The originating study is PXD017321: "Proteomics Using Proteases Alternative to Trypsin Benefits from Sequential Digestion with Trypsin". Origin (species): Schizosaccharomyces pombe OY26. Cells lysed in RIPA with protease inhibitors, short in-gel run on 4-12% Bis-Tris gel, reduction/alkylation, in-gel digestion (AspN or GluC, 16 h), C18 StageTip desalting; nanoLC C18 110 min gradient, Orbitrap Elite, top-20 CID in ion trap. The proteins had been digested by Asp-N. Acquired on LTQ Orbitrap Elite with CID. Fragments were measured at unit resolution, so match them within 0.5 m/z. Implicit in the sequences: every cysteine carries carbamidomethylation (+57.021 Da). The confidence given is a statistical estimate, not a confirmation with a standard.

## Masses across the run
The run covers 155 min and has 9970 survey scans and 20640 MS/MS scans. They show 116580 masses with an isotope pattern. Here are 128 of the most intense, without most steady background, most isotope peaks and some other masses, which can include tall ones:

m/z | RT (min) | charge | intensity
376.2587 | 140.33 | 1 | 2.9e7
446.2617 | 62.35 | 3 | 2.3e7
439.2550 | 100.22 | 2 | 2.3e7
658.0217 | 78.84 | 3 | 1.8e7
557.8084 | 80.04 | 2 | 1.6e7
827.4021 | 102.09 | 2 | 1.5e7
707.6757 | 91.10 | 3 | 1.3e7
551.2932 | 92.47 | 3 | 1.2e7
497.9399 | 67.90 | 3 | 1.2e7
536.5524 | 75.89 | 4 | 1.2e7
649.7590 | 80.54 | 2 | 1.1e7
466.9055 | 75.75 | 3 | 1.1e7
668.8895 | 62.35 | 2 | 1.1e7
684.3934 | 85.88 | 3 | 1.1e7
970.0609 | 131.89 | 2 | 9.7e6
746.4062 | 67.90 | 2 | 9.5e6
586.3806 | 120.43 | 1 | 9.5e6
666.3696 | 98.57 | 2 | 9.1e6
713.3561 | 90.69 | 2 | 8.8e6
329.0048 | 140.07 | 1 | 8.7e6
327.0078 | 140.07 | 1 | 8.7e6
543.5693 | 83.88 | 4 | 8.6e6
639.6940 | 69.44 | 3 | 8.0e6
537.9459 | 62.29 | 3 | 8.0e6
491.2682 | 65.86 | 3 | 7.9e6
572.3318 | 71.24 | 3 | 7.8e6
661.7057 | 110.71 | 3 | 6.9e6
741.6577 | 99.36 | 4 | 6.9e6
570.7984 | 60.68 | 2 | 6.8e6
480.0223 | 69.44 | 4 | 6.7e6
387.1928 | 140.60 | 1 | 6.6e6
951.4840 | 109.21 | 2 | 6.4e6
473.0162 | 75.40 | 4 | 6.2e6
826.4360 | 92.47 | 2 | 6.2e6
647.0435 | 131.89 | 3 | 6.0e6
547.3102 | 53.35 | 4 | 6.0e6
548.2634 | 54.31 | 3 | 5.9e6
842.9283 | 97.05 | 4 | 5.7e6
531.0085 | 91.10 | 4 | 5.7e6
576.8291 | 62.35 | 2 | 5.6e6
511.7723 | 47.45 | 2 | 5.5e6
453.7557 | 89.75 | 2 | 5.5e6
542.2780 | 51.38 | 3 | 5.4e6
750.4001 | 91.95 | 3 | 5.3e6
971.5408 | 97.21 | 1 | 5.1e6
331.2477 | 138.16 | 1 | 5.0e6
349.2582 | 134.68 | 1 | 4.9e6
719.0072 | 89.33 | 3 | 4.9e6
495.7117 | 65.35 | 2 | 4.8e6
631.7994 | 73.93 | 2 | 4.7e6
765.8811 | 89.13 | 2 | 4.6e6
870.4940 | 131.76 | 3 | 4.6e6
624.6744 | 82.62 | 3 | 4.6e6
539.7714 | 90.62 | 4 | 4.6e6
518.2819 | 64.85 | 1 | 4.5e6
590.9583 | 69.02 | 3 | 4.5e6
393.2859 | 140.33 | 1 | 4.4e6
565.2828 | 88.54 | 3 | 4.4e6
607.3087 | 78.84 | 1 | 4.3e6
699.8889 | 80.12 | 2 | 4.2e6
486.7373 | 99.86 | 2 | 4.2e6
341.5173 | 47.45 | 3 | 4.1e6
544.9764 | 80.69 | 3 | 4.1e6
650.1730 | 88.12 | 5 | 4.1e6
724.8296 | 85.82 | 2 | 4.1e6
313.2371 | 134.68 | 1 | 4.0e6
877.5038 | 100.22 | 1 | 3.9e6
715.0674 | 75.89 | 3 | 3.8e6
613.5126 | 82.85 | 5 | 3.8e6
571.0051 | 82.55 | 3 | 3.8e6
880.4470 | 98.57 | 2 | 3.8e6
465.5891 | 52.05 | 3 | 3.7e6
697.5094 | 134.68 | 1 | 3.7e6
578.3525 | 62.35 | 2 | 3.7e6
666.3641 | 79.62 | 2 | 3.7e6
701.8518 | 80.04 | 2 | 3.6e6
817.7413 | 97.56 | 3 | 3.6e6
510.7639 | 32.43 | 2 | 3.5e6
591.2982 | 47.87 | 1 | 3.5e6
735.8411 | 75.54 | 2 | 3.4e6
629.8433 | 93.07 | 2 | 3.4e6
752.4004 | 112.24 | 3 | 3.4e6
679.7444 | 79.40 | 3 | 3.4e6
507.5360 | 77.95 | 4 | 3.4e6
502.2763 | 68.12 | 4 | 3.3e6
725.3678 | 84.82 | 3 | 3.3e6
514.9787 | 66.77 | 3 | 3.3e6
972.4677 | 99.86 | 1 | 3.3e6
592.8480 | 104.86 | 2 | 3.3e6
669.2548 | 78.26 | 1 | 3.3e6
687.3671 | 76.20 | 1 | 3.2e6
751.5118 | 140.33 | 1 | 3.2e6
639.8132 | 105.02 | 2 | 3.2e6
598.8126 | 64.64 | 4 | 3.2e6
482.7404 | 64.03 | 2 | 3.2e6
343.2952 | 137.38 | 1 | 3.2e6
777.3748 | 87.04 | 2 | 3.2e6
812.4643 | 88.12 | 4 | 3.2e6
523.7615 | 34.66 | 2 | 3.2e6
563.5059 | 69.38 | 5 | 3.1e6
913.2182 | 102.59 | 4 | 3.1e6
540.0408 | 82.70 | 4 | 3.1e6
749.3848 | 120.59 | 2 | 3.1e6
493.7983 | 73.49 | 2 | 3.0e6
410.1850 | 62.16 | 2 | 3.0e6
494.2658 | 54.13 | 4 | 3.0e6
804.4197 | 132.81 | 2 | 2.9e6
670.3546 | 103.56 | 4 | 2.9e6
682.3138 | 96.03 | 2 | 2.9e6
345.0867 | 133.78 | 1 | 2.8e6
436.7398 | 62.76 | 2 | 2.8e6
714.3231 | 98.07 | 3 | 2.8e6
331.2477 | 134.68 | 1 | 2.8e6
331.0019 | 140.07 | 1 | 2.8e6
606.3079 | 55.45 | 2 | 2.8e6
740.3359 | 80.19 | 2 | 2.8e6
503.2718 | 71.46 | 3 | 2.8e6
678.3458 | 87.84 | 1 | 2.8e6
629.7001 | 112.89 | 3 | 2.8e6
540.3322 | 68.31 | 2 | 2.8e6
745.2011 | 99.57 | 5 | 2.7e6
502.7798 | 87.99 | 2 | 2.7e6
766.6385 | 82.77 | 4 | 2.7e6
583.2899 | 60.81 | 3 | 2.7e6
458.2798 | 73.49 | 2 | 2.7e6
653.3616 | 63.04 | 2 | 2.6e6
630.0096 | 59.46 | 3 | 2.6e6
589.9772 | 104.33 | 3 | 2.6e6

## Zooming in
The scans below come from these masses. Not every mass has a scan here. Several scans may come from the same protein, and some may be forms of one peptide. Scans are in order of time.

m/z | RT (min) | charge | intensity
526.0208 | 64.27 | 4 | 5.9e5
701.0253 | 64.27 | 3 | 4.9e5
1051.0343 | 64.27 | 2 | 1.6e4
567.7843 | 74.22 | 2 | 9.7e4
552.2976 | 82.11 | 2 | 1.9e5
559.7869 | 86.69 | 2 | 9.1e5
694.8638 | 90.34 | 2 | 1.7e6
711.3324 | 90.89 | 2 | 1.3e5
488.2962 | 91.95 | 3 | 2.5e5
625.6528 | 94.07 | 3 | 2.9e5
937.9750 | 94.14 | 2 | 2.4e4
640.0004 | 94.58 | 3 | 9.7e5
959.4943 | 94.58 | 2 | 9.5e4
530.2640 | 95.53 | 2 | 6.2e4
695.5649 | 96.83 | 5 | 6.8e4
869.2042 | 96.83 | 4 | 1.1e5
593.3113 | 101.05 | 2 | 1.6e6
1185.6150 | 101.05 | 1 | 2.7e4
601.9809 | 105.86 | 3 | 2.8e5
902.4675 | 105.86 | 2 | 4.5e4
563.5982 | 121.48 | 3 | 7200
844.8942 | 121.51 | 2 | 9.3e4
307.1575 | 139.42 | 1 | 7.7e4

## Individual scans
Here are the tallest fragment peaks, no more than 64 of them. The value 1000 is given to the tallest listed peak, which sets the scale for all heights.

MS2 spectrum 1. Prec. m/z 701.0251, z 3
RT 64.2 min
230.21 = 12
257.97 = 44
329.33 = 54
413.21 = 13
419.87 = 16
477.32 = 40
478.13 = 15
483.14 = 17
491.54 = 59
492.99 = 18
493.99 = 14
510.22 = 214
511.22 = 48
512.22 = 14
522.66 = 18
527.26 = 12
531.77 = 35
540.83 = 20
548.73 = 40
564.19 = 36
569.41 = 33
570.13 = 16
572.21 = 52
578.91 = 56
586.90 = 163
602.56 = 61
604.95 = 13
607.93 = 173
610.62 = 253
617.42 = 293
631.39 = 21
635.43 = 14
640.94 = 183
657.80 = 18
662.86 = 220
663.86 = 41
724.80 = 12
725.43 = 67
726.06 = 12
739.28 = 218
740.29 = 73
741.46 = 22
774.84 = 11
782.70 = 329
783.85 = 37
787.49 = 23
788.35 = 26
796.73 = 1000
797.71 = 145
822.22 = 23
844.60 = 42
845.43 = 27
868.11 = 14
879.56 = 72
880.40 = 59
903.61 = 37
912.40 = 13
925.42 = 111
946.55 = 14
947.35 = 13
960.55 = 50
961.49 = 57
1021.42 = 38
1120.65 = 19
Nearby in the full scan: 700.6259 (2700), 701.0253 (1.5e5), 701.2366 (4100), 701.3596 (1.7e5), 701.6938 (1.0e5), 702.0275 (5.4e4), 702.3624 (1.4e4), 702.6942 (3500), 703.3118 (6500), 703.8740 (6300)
Interpreted peaks: b9(2+) (491.54); y4 (510.22); b10(2+) (540.83); b17(3+) (617.42); b18(3+) (640.94); y18(3+) (662.86); b7 (787.49); b15(2+) (796.73); b8 (844.60); b8 13C (845.43); b17(2+) (925.42); b18(2+) (960.55); y9 (1021.42)
Candidate peptides:
* DTRVTTLGHVQRGGIPCAY | 99%
From: ATP-dependent 6-phosphofructokinase (pfk1, O42938)

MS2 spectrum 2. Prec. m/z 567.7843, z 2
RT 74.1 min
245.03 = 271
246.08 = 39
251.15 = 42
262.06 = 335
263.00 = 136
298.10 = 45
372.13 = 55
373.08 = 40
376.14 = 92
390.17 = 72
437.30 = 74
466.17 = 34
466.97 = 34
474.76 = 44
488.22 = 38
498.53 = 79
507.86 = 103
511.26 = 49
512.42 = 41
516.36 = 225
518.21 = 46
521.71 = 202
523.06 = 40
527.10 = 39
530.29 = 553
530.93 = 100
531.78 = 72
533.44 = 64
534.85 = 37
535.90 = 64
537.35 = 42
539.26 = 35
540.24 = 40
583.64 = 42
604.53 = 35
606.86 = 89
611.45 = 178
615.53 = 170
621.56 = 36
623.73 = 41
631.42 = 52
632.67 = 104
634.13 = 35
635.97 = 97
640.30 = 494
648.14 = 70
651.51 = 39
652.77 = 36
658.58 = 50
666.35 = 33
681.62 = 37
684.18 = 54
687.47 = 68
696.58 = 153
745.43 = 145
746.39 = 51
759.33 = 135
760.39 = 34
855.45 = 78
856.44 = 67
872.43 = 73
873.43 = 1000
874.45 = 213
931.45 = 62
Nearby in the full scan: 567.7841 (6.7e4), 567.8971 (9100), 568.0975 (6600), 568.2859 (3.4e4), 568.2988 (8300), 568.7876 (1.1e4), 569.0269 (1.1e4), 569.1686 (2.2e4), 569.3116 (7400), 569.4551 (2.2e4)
Interpreted peaks: b2-H2O (245.03); y2 (262.06); y3-H2O (372.13); b3 (376.14); y3 (390.17); b8(2+) (530.29); b6 (745.43); b6 13C (746.39); y6 (759.33); y6 13C (760.39); y7 (872.43); b7 (873.43); b7 13C (874.45)
Candidate peptides:
* DM(+15.99)IKQLQWG | 99%
From: ATP-dependent 6-phosphofructokinase (pfk1, O42938)

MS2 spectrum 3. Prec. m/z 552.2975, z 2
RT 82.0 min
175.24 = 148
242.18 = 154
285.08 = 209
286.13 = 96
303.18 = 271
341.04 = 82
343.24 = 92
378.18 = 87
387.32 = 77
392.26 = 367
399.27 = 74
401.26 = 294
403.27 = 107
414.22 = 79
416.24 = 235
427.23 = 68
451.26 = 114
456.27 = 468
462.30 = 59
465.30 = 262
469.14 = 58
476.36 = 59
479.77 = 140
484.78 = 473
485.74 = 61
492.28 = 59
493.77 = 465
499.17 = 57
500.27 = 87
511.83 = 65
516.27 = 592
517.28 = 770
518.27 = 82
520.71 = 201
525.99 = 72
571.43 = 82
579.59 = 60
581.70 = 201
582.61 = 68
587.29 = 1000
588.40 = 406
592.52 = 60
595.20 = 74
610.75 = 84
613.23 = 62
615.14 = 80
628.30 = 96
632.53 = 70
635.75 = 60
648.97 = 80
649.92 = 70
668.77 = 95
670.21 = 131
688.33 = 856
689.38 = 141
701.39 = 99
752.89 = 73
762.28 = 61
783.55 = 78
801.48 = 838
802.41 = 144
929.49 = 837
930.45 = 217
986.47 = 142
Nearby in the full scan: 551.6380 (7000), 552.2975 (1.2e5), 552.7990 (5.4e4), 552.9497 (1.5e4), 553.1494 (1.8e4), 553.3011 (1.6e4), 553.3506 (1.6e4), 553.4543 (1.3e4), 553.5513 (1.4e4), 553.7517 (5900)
Interpreted peaks: y2 (175.24); y3 (303.18); y4-NH3 (399.27); b7(2+) (401.26); b3 (403.27); y4 (416.24); b8(2+) (465.30); b9(2+) (493.77); y5-NH3 (500.27); b4 (516.27); y5 (517.28); y5 13C (518.27); b5 (587.29); b6 (688.33); b6 13C (689.38); y7 (701.39); b7-H2O (783.55); b7 (801.48); b7 13C (802.41); b8 (929.49); b8 13C (930.45); b9 (986.47)
Candidate peptides:
* DRMLATLQGV | 99%
From: ATP-dependent 6-phosphofructokinase (pfk1, O42938)

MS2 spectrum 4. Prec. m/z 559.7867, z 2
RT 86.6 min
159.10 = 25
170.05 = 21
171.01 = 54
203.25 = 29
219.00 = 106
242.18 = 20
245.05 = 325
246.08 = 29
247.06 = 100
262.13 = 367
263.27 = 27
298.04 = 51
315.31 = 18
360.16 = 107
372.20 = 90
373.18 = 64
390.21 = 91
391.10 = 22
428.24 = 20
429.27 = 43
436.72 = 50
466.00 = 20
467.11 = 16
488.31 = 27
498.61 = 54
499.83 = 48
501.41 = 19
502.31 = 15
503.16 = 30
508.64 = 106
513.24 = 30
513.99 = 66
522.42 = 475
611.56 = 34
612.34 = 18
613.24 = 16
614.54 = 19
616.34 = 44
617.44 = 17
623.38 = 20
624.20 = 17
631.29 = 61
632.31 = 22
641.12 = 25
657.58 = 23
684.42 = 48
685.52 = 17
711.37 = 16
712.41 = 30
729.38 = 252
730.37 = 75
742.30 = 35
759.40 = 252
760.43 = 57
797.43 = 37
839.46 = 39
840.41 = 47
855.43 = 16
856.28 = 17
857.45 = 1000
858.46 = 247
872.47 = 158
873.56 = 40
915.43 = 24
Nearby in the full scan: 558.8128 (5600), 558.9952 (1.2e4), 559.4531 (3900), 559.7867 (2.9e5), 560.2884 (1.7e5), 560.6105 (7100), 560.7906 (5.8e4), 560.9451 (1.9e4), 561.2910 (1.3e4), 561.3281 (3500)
Against scan 2, this peptide measures about 16.00 Da lighter. Recurring here: that scan's y2, y3, y6 and y7. Moved by the same mass, divided by the ion's charge: that scan's b3 to 360.16, b6 to 729.38, b7 to 857.45, b8(2+) to 522.42.
Interpreted peaks: immonium W (159.10); a2 (219.00); y2-NH3 or b4(2+) (245.05); b2 (247.06); y2 (262.13); b3 (360.16); y3-H2O (372.20); y3 (390.21); y3 13C (391.10); y7(2+) (436.72); b4 (488.31); y4 (503.16); b8(2+) (522.42); b5 (616.34); b5 13C (617.44); y5 (631.29); y5 13C (632.31); b6-H2O (711.37); b6-NH3 (712.41); b6 (729.38); b6 13C (730.37); y6-NH3 (742.30); y6 (759.40); y6 13C (760.43); b7-H2O (839.46); b7-NH3 (840.41); b7 (857.45); b7 13C (858.46); y7 (872.47); y7 13C (873.56)
Candidate peptides:
* DMIKQLQWG | 99%
From: ATP-dependent 6-phosphofructokinase (pfk1, O42938)

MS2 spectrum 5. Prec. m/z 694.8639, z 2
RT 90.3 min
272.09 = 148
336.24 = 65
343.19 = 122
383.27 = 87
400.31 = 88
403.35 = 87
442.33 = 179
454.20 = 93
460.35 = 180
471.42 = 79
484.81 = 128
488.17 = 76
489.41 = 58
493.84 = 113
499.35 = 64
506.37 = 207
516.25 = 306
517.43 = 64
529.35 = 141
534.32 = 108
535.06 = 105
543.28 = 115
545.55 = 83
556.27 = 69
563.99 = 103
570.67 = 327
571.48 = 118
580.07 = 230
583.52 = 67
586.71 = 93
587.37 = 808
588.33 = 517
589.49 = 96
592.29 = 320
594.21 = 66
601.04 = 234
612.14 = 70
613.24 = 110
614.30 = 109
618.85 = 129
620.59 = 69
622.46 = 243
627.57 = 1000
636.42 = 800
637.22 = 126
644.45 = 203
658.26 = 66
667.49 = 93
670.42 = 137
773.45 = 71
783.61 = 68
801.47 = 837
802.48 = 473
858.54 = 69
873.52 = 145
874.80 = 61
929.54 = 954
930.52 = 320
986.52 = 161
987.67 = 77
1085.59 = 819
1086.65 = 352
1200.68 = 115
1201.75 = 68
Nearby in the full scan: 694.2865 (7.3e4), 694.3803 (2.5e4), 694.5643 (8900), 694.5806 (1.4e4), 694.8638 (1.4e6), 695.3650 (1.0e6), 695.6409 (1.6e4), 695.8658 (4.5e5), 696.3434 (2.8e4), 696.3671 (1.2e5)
Compared with scan 3, this peptide measures about 285.13 Da heavier. The peaks in common include scan 3's b4, b5, b7, b8 and b9(2+). Moved by the same mass: scan 3's y2 to 460.35 (y5 here), y3 to 588.33 (y6 here), y5 to 802.48 (y8 here).
Interpreted peaks: b2 (272.09); y4 or b3 (403.35); y5-H2O (442.33); y5 (460.35); a4 (488.17); b9(2+) (493.84); b4-NH3 (499.35); b4 (516.25); b4 13C (517.43); b10(2+) (543.28); b5 (587.37); y6 (588.33); y6 13C (589.49); b11(2+) (601.04); b12(2+) (636.42); b6-H2O (670.42); a7 (773.45); b7 (801.47); y8 (802.48); y9 (873.52); b8 (929.54); b8 13C (930.52); b9 or y10 (986.52); b10 (1085.59); b10 13C (1086.65); b11 (1200.68); b11 13C (1201.75)
Candidate peptides:
* DRMLATLQGVDAV | 98%
From: ATP-dependent 6-phosphofructokinase (pfk1, O42938)

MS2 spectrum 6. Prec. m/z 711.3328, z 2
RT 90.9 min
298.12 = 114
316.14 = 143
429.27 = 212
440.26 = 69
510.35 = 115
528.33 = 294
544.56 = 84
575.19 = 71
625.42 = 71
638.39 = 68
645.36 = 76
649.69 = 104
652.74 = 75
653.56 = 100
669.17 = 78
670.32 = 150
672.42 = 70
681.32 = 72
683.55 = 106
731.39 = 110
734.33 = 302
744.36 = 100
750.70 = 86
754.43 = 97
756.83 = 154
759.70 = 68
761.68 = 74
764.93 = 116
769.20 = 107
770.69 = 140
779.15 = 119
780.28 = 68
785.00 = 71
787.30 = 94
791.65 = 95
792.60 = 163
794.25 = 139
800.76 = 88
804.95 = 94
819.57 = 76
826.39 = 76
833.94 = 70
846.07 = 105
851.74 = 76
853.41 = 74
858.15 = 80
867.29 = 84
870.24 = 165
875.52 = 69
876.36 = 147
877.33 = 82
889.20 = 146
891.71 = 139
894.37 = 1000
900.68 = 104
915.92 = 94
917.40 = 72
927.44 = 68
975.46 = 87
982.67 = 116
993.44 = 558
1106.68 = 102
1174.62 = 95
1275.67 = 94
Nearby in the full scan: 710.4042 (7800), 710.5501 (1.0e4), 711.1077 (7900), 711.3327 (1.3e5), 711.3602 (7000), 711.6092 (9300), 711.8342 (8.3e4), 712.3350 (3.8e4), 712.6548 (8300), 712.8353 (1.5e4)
Interpreted peaks: b3-H2O (298.12); b3 (316.14); b4 (429.27); b5-H2O (510.35); b5 (528.33); b6-H2O (670.32); y9 (734.33); y10-H2O (876.36); y10-H2O 13C (877.33); y10 (894.37); b9 (917.40); y11-H2O (975.46); y11 (993.44); b12 (1174.62); b13 (1275.67)
Candidate peptides:
* DSIIVCGGDGSLTGA | 99%
From: ATP-dependent 6-phosphofructokinase (pfk1, O42938)

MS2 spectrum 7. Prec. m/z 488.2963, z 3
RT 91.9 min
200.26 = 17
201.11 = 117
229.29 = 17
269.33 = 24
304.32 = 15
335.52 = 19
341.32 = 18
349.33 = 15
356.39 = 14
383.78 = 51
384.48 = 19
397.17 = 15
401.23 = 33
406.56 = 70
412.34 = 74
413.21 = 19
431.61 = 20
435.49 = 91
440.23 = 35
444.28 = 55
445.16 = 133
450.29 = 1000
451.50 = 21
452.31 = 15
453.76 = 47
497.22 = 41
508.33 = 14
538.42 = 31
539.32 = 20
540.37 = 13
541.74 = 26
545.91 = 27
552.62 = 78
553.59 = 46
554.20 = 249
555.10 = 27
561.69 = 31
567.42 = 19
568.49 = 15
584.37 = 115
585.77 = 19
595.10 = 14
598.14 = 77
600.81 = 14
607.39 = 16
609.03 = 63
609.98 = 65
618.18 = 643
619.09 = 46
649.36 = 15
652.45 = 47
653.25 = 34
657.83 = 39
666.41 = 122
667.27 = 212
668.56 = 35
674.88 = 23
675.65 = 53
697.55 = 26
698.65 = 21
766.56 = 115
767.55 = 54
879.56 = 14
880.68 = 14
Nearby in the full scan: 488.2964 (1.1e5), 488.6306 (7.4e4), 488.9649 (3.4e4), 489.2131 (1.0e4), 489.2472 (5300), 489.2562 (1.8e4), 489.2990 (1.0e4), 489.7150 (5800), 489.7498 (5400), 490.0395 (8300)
Interpreted peaks: a2 (201.11); y2 (269.33); y6(2+) (383.78); y7(2+) (440.23); y11(3+) (450.29); y4 (538.42); y9(2+) (554.20); b5 (584.37); b10(2+) (598.14); y10(2+) (618.18); b11(2+) (666.41); y5 (667.27); b6 (697.55); y6 (766.56); y6 13C (767.55)
Candidate peptides:
* DIKNLLVERLHL | 99%
From: ATP-dependent 6-phosphofructokinase (pfk1, O42938)

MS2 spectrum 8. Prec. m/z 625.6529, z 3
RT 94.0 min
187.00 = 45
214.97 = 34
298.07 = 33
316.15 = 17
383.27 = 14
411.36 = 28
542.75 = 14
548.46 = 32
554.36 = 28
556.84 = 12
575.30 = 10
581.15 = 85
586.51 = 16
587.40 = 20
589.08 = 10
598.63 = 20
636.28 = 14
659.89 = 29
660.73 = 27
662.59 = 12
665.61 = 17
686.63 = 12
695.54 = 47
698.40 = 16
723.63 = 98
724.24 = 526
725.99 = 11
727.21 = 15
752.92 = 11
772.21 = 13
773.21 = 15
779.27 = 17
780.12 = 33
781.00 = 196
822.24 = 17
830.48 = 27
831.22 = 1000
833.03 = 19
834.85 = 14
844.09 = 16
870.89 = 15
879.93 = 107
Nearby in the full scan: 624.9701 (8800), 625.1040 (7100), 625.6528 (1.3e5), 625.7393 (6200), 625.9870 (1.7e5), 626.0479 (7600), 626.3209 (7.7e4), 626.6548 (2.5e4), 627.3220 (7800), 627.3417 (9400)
Interpreted peaks: a2 (187.00); b2 (214.97); b3-H2O (298.07); b4-H2O (411.36); y15(3+) (554.36); y16(3+) (587.40); y11(2+) (659.89); y12(2+) (695.54); y13(2+) (724.24); y15(2+) (831.22); b16(2+) (879.93)
Candidate peptides:
* DVTIGAFSSLHRICEAV | 99%
From: ATP-dependent 6-phosphofructokinase (pfk1, O42938)

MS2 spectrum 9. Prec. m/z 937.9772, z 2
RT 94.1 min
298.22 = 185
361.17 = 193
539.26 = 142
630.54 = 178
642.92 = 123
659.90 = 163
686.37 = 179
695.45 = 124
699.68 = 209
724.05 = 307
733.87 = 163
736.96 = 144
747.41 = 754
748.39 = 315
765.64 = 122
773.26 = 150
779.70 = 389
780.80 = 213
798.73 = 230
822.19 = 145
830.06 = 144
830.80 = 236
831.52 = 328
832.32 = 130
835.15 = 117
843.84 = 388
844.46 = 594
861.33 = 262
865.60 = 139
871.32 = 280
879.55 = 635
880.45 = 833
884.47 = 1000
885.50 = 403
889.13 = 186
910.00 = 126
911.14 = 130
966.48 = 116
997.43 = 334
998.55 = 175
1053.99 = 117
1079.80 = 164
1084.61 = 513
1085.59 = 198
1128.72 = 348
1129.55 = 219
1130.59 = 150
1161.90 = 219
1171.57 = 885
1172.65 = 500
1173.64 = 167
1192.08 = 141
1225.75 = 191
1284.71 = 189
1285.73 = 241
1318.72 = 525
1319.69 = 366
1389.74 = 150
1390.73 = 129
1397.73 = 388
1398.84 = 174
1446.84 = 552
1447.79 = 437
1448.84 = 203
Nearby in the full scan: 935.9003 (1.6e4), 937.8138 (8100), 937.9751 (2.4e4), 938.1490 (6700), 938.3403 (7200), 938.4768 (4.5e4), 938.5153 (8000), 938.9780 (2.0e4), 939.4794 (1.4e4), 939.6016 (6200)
The same neutral mass as scan 8, at another charge and at about the same time. Shared peaks include that scan's b16(2+), y11(2+), y12(2+) and y13(2+).
Interpreted peaks: b3-H2O (298.22); b6-H2O (539.26); b12(2+) (642.92); y11(2+) (659.90); b7-H2O (686.37); y12(2+) (695.45); y13(2+) (724.05); y6 (747.41); y6 13C (748.39); b16(2+) (879.55); y16(2+) (880.45); y7 (884.47); y7 13C (885.50); y8 (997.43); y8 13C (998.55); y9 (1084.61); y9 13C (1085.59); b11 (1128.72); b11 13C (1129.55); y10 (1171.57); y10 13C (1172.65); b12 (1284.71); y11 (1318.72); y11 13C (1319.69); y12 (1389.74); y12 13C (1390.73); b13 (1397.73); b13 13C (1398.84); y13 (1446.84); y13 13C (1447.79)
Candidate peptides:
* DVTIGAFSSLHRICEAV | 99%
From: ATP-dependent 6-phosphofructokinase (pfk1, O42938)

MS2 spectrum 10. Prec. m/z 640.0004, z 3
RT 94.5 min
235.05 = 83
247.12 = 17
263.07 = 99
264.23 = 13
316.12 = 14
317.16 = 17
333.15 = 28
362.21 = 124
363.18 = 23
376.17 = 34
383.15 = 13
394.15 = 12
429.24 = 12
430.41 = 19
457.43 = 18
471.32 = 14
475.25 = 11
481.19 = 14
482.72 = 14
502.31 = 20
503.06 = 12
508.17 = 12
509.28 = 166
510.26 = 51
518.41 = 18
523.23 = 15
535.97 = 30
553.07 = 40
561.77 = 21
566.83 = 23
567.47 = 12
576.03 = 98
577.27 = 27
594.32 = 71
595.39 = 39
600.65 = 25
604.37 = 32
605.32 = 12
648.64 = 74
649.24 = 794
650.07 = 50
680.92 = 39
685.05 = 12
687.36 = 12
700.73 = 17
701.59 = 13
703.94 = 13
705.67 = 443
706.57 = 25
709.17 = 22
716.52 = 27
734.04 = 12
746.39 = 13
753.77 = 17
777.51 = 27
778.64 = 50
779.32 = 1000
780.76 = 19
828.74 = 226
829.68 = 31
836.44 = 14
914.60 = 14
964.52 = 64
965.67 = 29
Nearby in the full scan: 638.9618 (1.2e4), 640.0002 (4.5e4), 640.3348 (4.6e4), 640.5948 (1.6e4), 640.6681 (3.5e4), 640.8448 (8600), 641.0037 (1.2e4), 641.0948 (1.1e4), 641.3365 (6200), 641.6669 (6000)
Interpreted peaks: a2 (235.05); b2 (263.07); y2 (333.15); b3 (362.21); b3 13C (363.18); b4 (509.28); b4 13C (510.26); y9(2+) (535.97); a5 (594.32); y10(2+) (600.65); b5-H2O (604.37); b5-H2O 13C (605.32); y11(2+) (649.24); y12(2+) (705.67); y13(2+) (779.32); y14(2+) (828.74)
Candidate peptides:
* DFVFIPERPAEVGKWQ | 99%
From: ATP-dependent 6-phosphofructokinase (pfk1, O42938)

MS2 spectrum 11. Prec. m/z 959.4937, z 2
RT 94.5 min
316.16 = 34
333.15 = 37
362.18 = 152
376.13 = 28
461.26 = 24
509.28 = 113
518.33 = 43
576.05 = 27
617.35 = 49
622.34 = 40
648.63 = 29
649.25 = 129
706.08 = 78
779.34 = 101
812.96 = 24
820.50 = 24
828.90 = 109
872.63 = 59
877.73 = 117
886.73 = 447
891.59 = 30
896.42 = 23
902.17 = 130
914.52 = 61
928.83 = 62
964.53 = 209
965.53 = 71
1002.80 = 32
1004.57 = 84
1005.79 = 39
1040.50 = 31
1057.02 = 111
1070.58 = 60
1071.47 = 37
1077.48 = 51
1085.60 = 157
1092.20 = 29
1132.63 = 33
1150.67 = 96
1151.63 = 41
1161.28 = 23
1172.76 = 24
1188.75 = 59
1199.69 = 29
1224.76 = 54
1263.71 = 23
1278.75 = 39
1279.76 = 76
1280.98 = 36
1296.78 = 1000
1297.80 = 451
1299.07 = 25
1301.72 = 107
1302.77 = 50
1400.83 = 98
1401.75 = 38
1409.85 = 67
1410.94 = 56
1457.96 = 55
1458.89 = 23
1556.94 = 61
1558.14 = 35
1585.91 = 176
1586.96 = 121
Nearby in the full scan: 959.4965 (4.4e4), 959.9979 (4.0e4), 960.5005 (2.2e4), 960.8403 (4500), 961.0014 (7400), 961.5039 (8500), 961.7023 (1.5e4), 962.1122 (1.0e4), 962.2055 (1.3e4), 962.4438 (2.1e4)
Same neutral mass as scan 10, at another charge and at about the same time. Recurring here: scan 10's b3, b4, y2, y11(2+), y13(2+) and y14(2+).
Interpreted peaks: y2-NH3 (316.16); y2 (333.15); b3 (362.18); y3 (461.26); b4 (509.28); y4 (518.33); y5 (617.35); b5 (622.34); y11(2+) (649.25); y13(2+) (779.34); a7 (820.50); y14(2+) (828.90); b15-H2O(2+) (877.73); b15(2+) (886.73); y8-H2O (896.42); y15(2+) (902.17); y8 (914.52); b8 (1004.57); y9 (1070.58); y9 13C (1071.47); b10 (1172.76); y10 (1199.69); y11-H2O (1278.75); y11-NH3 (1279.76); y11 (1296.78); y11 13C (1297.80); b11 (1301.72); b11 13C (1302.77); b12 (1400.83); b12 13C (1401.75); y12 (1409.85); y12 13C (1410.94); y13 (1556.94); y13 13C (1558.14); b14 (1585.91); b14 13C (1586.96)
Candidate peptides:
* DFVFIPERPAEVGKWQ | 99%
From: ATP-dependent 6-phosphofructokinase (pfk1, O42938)

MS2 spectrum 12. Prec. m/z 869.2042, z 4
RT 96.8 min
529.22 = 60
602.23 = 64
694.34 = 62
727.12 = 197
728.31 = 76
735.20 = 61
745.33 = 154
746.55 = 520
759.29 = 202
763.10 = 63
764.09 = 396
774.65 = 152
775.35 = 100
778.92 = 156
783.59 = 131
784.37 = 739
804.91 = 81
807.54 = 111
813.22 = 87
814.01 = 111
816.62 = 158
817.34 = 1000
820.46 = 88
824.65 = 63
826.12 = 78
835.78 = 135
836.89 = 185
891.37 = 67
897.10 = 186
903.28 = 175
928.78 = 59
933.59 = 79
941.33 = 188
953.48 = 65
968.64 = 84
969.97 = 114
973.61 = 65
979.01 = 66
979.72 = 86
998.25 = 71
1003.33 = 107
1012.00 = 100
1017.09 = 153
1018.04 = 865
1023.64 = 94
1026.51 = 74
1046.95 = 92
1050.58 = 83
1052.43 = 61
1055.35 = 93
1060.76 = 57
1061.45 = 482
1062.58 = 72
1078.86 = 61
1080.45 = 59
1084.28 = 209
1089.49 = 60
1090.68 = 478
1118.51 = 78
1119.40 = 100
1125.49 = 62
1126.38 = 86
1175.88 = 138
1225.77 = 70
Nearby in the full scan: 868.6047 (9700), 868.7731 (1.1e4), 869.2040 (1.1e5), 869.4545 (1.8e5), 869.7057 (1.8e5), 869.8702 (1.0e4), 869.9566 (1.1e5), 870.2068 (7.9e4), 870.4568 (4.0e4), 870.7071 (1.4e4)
Interpreted peaks: b5 (529.22); b20(3+) (746.55); b16(2+) (933.59); y10 (1026.51); y20(2+) (1089.49); y11 (1125.49)
Candidate peptides:
* DTKAITPEQAKLYRHLTIVGLVGSIDNDMSST | 90%
From: ATP-dependent 6-phosphofructokinase (pfk1, O42938)

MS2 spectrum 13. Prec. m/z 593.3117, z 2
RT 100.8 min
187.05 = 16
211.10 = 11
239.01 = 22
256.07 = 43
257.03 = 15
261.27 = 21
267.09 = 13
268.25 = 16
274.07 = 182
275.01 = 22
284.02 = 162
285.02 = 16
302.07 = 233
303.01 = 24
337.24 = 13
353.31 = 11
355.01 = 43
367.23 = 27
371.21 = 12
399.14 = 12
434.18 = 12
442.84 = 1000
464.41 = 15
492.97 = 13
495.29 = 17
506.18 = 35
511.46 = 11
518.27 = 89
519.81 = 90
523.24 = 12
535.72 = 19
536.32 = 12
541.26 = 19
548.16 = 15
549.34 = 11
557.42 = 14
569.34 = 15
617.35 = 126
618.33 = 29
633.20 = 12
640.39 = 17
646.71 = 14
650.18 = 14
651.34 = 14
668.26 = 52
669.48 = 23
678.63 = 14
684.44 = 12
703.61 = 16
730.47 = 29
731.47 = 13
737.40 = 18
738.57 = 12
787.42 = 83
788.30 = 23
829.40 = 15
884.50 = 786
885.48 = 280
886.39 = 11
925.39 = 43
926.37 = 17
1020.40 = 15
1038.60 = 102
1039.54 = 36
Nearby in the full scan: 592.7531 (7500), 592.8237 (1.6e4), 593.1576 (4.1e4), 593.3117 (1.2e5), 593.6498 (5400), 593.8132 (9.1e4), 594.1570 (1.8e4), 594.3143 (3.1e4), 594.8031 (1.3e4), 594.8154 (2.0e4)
Interpreted peaks: y2 (261.27); a2 (274.07); b2-H2O (284.02); b2 (302.07); y8(2+) (442.84); y4 (518.27); b9(2+) (519.81); y5 (617.35); y5 13C (618.33); b6 (668.26); y6 (730.47); y6 13C (731.47); y7 (787.42); y7 13C (788.30); y8 (884.50); y8 13C (885.48); b8 (925.39); b8 13C (926.37); b9 (1038.60); b9 13C (1039.54)
Candidate peptides:
* DWPGLVKELE | 99%
From: ATP-dependent 6-phosphofructokinase (pfk1, O42938)

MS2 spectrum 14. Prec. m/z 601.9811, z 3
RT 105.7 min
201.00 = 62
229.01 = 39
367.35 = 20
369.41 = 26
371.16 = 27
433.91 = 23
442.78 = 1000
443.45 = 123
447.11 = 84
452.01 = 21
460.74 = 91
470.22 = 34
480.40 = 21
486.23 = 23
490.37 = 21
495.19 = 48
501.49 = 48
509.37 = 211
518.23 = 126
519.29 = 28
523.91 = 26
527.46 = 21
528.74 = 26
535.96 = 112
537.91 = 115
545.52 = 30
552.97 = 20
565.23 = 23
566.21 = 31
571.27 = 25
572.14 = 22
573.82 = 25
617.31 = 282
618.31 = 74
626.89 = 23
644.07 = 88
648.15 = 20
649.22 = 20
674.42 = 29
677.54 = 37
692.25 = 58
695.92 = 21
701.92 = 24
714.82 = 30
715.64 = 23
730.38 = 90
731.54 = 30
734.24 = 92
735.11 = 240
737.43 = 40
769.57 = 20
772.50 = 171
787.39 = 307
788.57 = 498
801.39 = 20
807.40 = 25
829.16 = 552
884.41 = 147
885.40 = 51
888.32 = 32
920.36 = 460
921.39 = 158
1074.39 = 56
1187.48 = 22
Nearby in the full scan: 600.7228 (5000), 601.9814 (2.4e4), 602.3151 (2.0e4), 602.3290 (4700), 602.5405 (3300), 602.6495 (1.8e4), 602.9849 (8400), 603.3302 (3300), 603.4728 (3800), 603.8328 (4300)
Against scan 13, the neutral mass is about 618.31 Da heavier. The peaks in common include scan 13's y4, y5, y6, y7, y8 and y8(2+). Moved by the same mass, divided by the ion's charge: scan 13's b2 to 920.36 (b7 here), b9(2+) to 829.16 (b14(2+) here).
Interpreted peaks: a2 (201.00); b2 (229.01); y8(2+) (442.78); b7(2+) (460.74); b8(2+) (509.37); y4 (518.23); y4 13C (519.29); b9-H2O(2+) (528.74); y9(2+) (535.96); b9(2+) (537.91); y5 (617.31); y5 13C (618.31); b11(2+) (644.07); y12(2+) (714.82); y6 (730.38); y6 13C (731.54); b6 (734.24); b13(2+) (772.50); y7 (787.39); y13(2+) (788.57); b14(2+) (829.16); y8 (884.41); y8 13C (885.40); b7 (920.36); b7 13C (921.39); b9 (1074.39); b10 (1187.48)
Candidate peptides:
* DIFRSDWPGLVKELE | 99%
From: ATP-dependent 6-phosphofructokinase (pfk1, O42938)

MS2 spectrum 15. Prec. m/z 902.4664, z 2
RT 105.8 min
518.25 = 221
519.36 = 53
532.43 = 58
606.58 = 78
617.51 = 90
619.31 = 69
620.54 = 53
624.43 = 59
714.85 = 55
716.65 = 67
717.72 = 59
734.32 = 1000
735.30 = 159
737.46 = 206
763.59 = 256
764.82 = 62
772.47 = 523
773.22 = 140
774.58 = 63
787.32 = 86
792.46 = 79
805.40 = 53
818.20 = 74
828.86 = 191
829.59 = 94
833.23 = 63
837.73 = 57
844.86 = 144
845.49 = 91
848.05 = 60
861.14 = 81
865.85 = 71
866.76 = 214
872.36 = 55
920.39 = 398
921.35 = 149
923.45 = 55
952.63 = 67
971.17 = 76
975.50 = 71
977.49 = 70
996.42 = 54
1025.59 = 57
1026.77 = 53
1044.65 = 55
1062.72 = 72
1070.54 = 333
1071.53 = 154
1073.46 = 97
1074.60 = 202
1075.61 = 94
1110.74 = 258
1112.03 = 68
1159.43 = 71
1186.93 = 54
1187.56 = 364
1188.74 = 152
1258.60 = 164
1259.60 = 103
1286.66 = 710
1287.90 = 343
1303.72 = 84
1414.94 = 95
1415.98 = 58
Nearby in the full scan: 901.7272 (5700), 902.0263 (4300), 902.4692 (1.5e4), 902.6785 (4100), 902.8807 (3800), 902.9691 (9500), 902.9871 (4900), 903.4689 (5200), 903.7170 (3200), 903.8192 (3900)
Same neutral mass as scan 14, at another charge and at about the same time. The peaks in common include scan 14's b7, b9, b10, b13(2+), y4, y5, y7 and y12(2+).
Interpreted peaks: y4 (518.25); y4 13C (519.36); y5 (617.51); b5 (619.31); y12(2+) (714.85); b6 (734.32); b6 13C (735.30); b13(2+) (772.47); y7 (787.32); y14(2+) (844.86); b7 (920.39); b7 13C (921.35); y9 (1070.54); y9 13C (1071.53); b9 (1074.60); b9 13C (1075.61); b10 (1187.56); b10 13C (1188.74); a11 (1258.60); b11 (1286.66)
Candidate peptides:
* DIFRSDWPGLVKELE | 99%
From: ATP-dependent 6-phosphofructokinase (pfk1, O42938)

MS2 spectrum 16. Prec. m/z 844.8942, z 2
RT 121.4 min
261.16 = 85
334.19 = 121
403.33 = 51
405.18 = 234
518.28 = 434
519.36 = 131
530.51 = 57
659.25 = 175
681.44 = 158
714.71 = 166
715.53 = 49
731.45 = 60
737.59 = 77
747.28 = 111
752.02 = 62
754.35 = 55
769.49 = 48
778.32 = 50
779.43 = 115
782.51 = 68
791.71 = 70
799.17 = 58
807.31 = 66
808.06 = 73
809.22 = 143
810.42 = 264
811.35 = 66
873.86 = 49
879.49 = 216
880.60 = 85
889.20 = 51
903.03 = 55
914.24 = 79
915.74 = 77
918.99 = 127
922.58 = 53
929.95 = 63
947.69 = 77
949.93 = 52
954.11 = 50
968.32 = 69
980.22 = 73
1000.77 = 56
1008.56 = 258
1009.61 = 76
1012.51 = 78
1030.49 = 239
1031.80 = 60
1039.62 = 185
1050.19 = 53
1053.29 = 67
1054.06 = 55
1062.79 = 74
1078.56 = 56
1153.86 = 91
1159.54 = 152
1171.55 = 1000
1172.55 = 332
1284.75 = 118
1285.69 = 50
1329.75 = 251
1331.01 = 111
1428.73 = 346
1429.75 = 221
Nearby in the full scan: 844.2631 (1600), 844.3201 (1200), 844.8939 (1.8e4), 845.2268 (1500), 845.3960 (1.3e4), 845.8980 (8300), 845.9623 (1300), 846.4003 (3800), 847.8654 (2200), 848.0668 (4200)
Interpreted peaks: y3 (261.16); b3 (334.19); b4 (405.18); b5 (518.28); b5 13C (519.36); y7 (659.25); b6 (681.44); a7 (782.51); b7 (810.42); b7 13C (811.35); y9 (879.49); y9 13C (880.60); y10 (1008.56); y10 13C (1009.61); b9-H2O (1012.51); b9 (1030.49); b10 (1159.54); y11 (1171.55); y11 13C (1172.55); y12 (1284.75); y12 13C (1285.69); b12 (1329.75); b13 (1428.73); b13 13C (1429.75)
Candidate peptides:
* DAFAIYEGYEGLVQGG | 99%
From: ATP-dependent 6-phosphofructokinase (pfk1, O42938)

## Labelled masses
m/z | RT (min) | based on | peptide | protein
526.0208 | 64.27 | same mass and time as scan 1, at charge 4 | DTRVTTLGHVQRGGIPCAY | pfk1
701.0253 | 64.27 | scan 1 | DTRVTTLGHVQRGGIPCAY | pfk1
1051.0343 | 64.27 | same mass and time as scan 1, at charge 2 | DTRVTTLGHVQRGGIPCAY | pfk1
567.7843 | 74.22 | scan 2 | DM(+15.99)IKQLQWG | pfk1
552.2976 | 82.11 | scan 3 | DRMLATLQGV | pfk1
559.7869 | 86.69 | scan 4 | DMIKQLQWG | pfk1
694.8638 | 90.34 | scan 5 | DRMLATLQGVDAV | pfk1
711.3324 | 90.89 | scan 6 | DSIIVCGGDGSLTGA | pfk1
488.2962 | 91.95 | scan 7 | DIKNLLVERLHL | pfk1
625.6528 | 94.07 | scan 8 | DVTIGAFSSLHRICEAV | pfk1
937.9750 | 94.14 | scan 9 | DVTIGAFSSLHRICEAV | pfk1
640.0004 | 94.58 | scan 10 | DFVFIPERPAEVGKWQ | pfk1
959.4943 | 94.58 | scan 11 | DFVFIPERPAEVGKWQ | pfk1
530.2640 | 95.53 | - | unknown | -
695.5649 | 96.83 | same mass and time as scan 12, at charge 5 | DTKAITPEQAKLYRHLTIVGLVGSIDNDMSST | pfk1
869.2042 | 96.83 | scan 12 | DTKAITPEQAKLYRHLTIVGLVGSIDNDMSST | pfk1
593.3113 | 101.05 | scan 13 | DWPGLVKELE | pfk1
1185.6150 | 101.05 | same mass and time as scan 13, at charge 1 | DWPGLVKELE | pfk1
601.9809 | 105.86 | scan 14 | DIFRSDWPGLVKELE | pfk1
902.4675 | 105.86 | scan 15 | DIFRSDWPGLVKELE | pfk1
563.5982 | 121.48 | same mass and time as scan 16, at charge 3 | DAFAIYEGYEGLVQGG | pfk1
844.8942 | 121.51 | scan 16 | DAFAIYEGYEGLVQGG | pfk1
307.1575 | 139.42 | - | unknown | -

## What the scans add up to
- Scans 1, 2, 3, 4, 5, 6, 7, 8, 9, 10, 11, 12, 13, 14, 15 and 16: 12 peptides of ATP-dependent 6-phosphofructokinase (pfk1, O42938). These scans cover residues 226-250, 290-368, 405-420 and 458-501 of its 942 residues.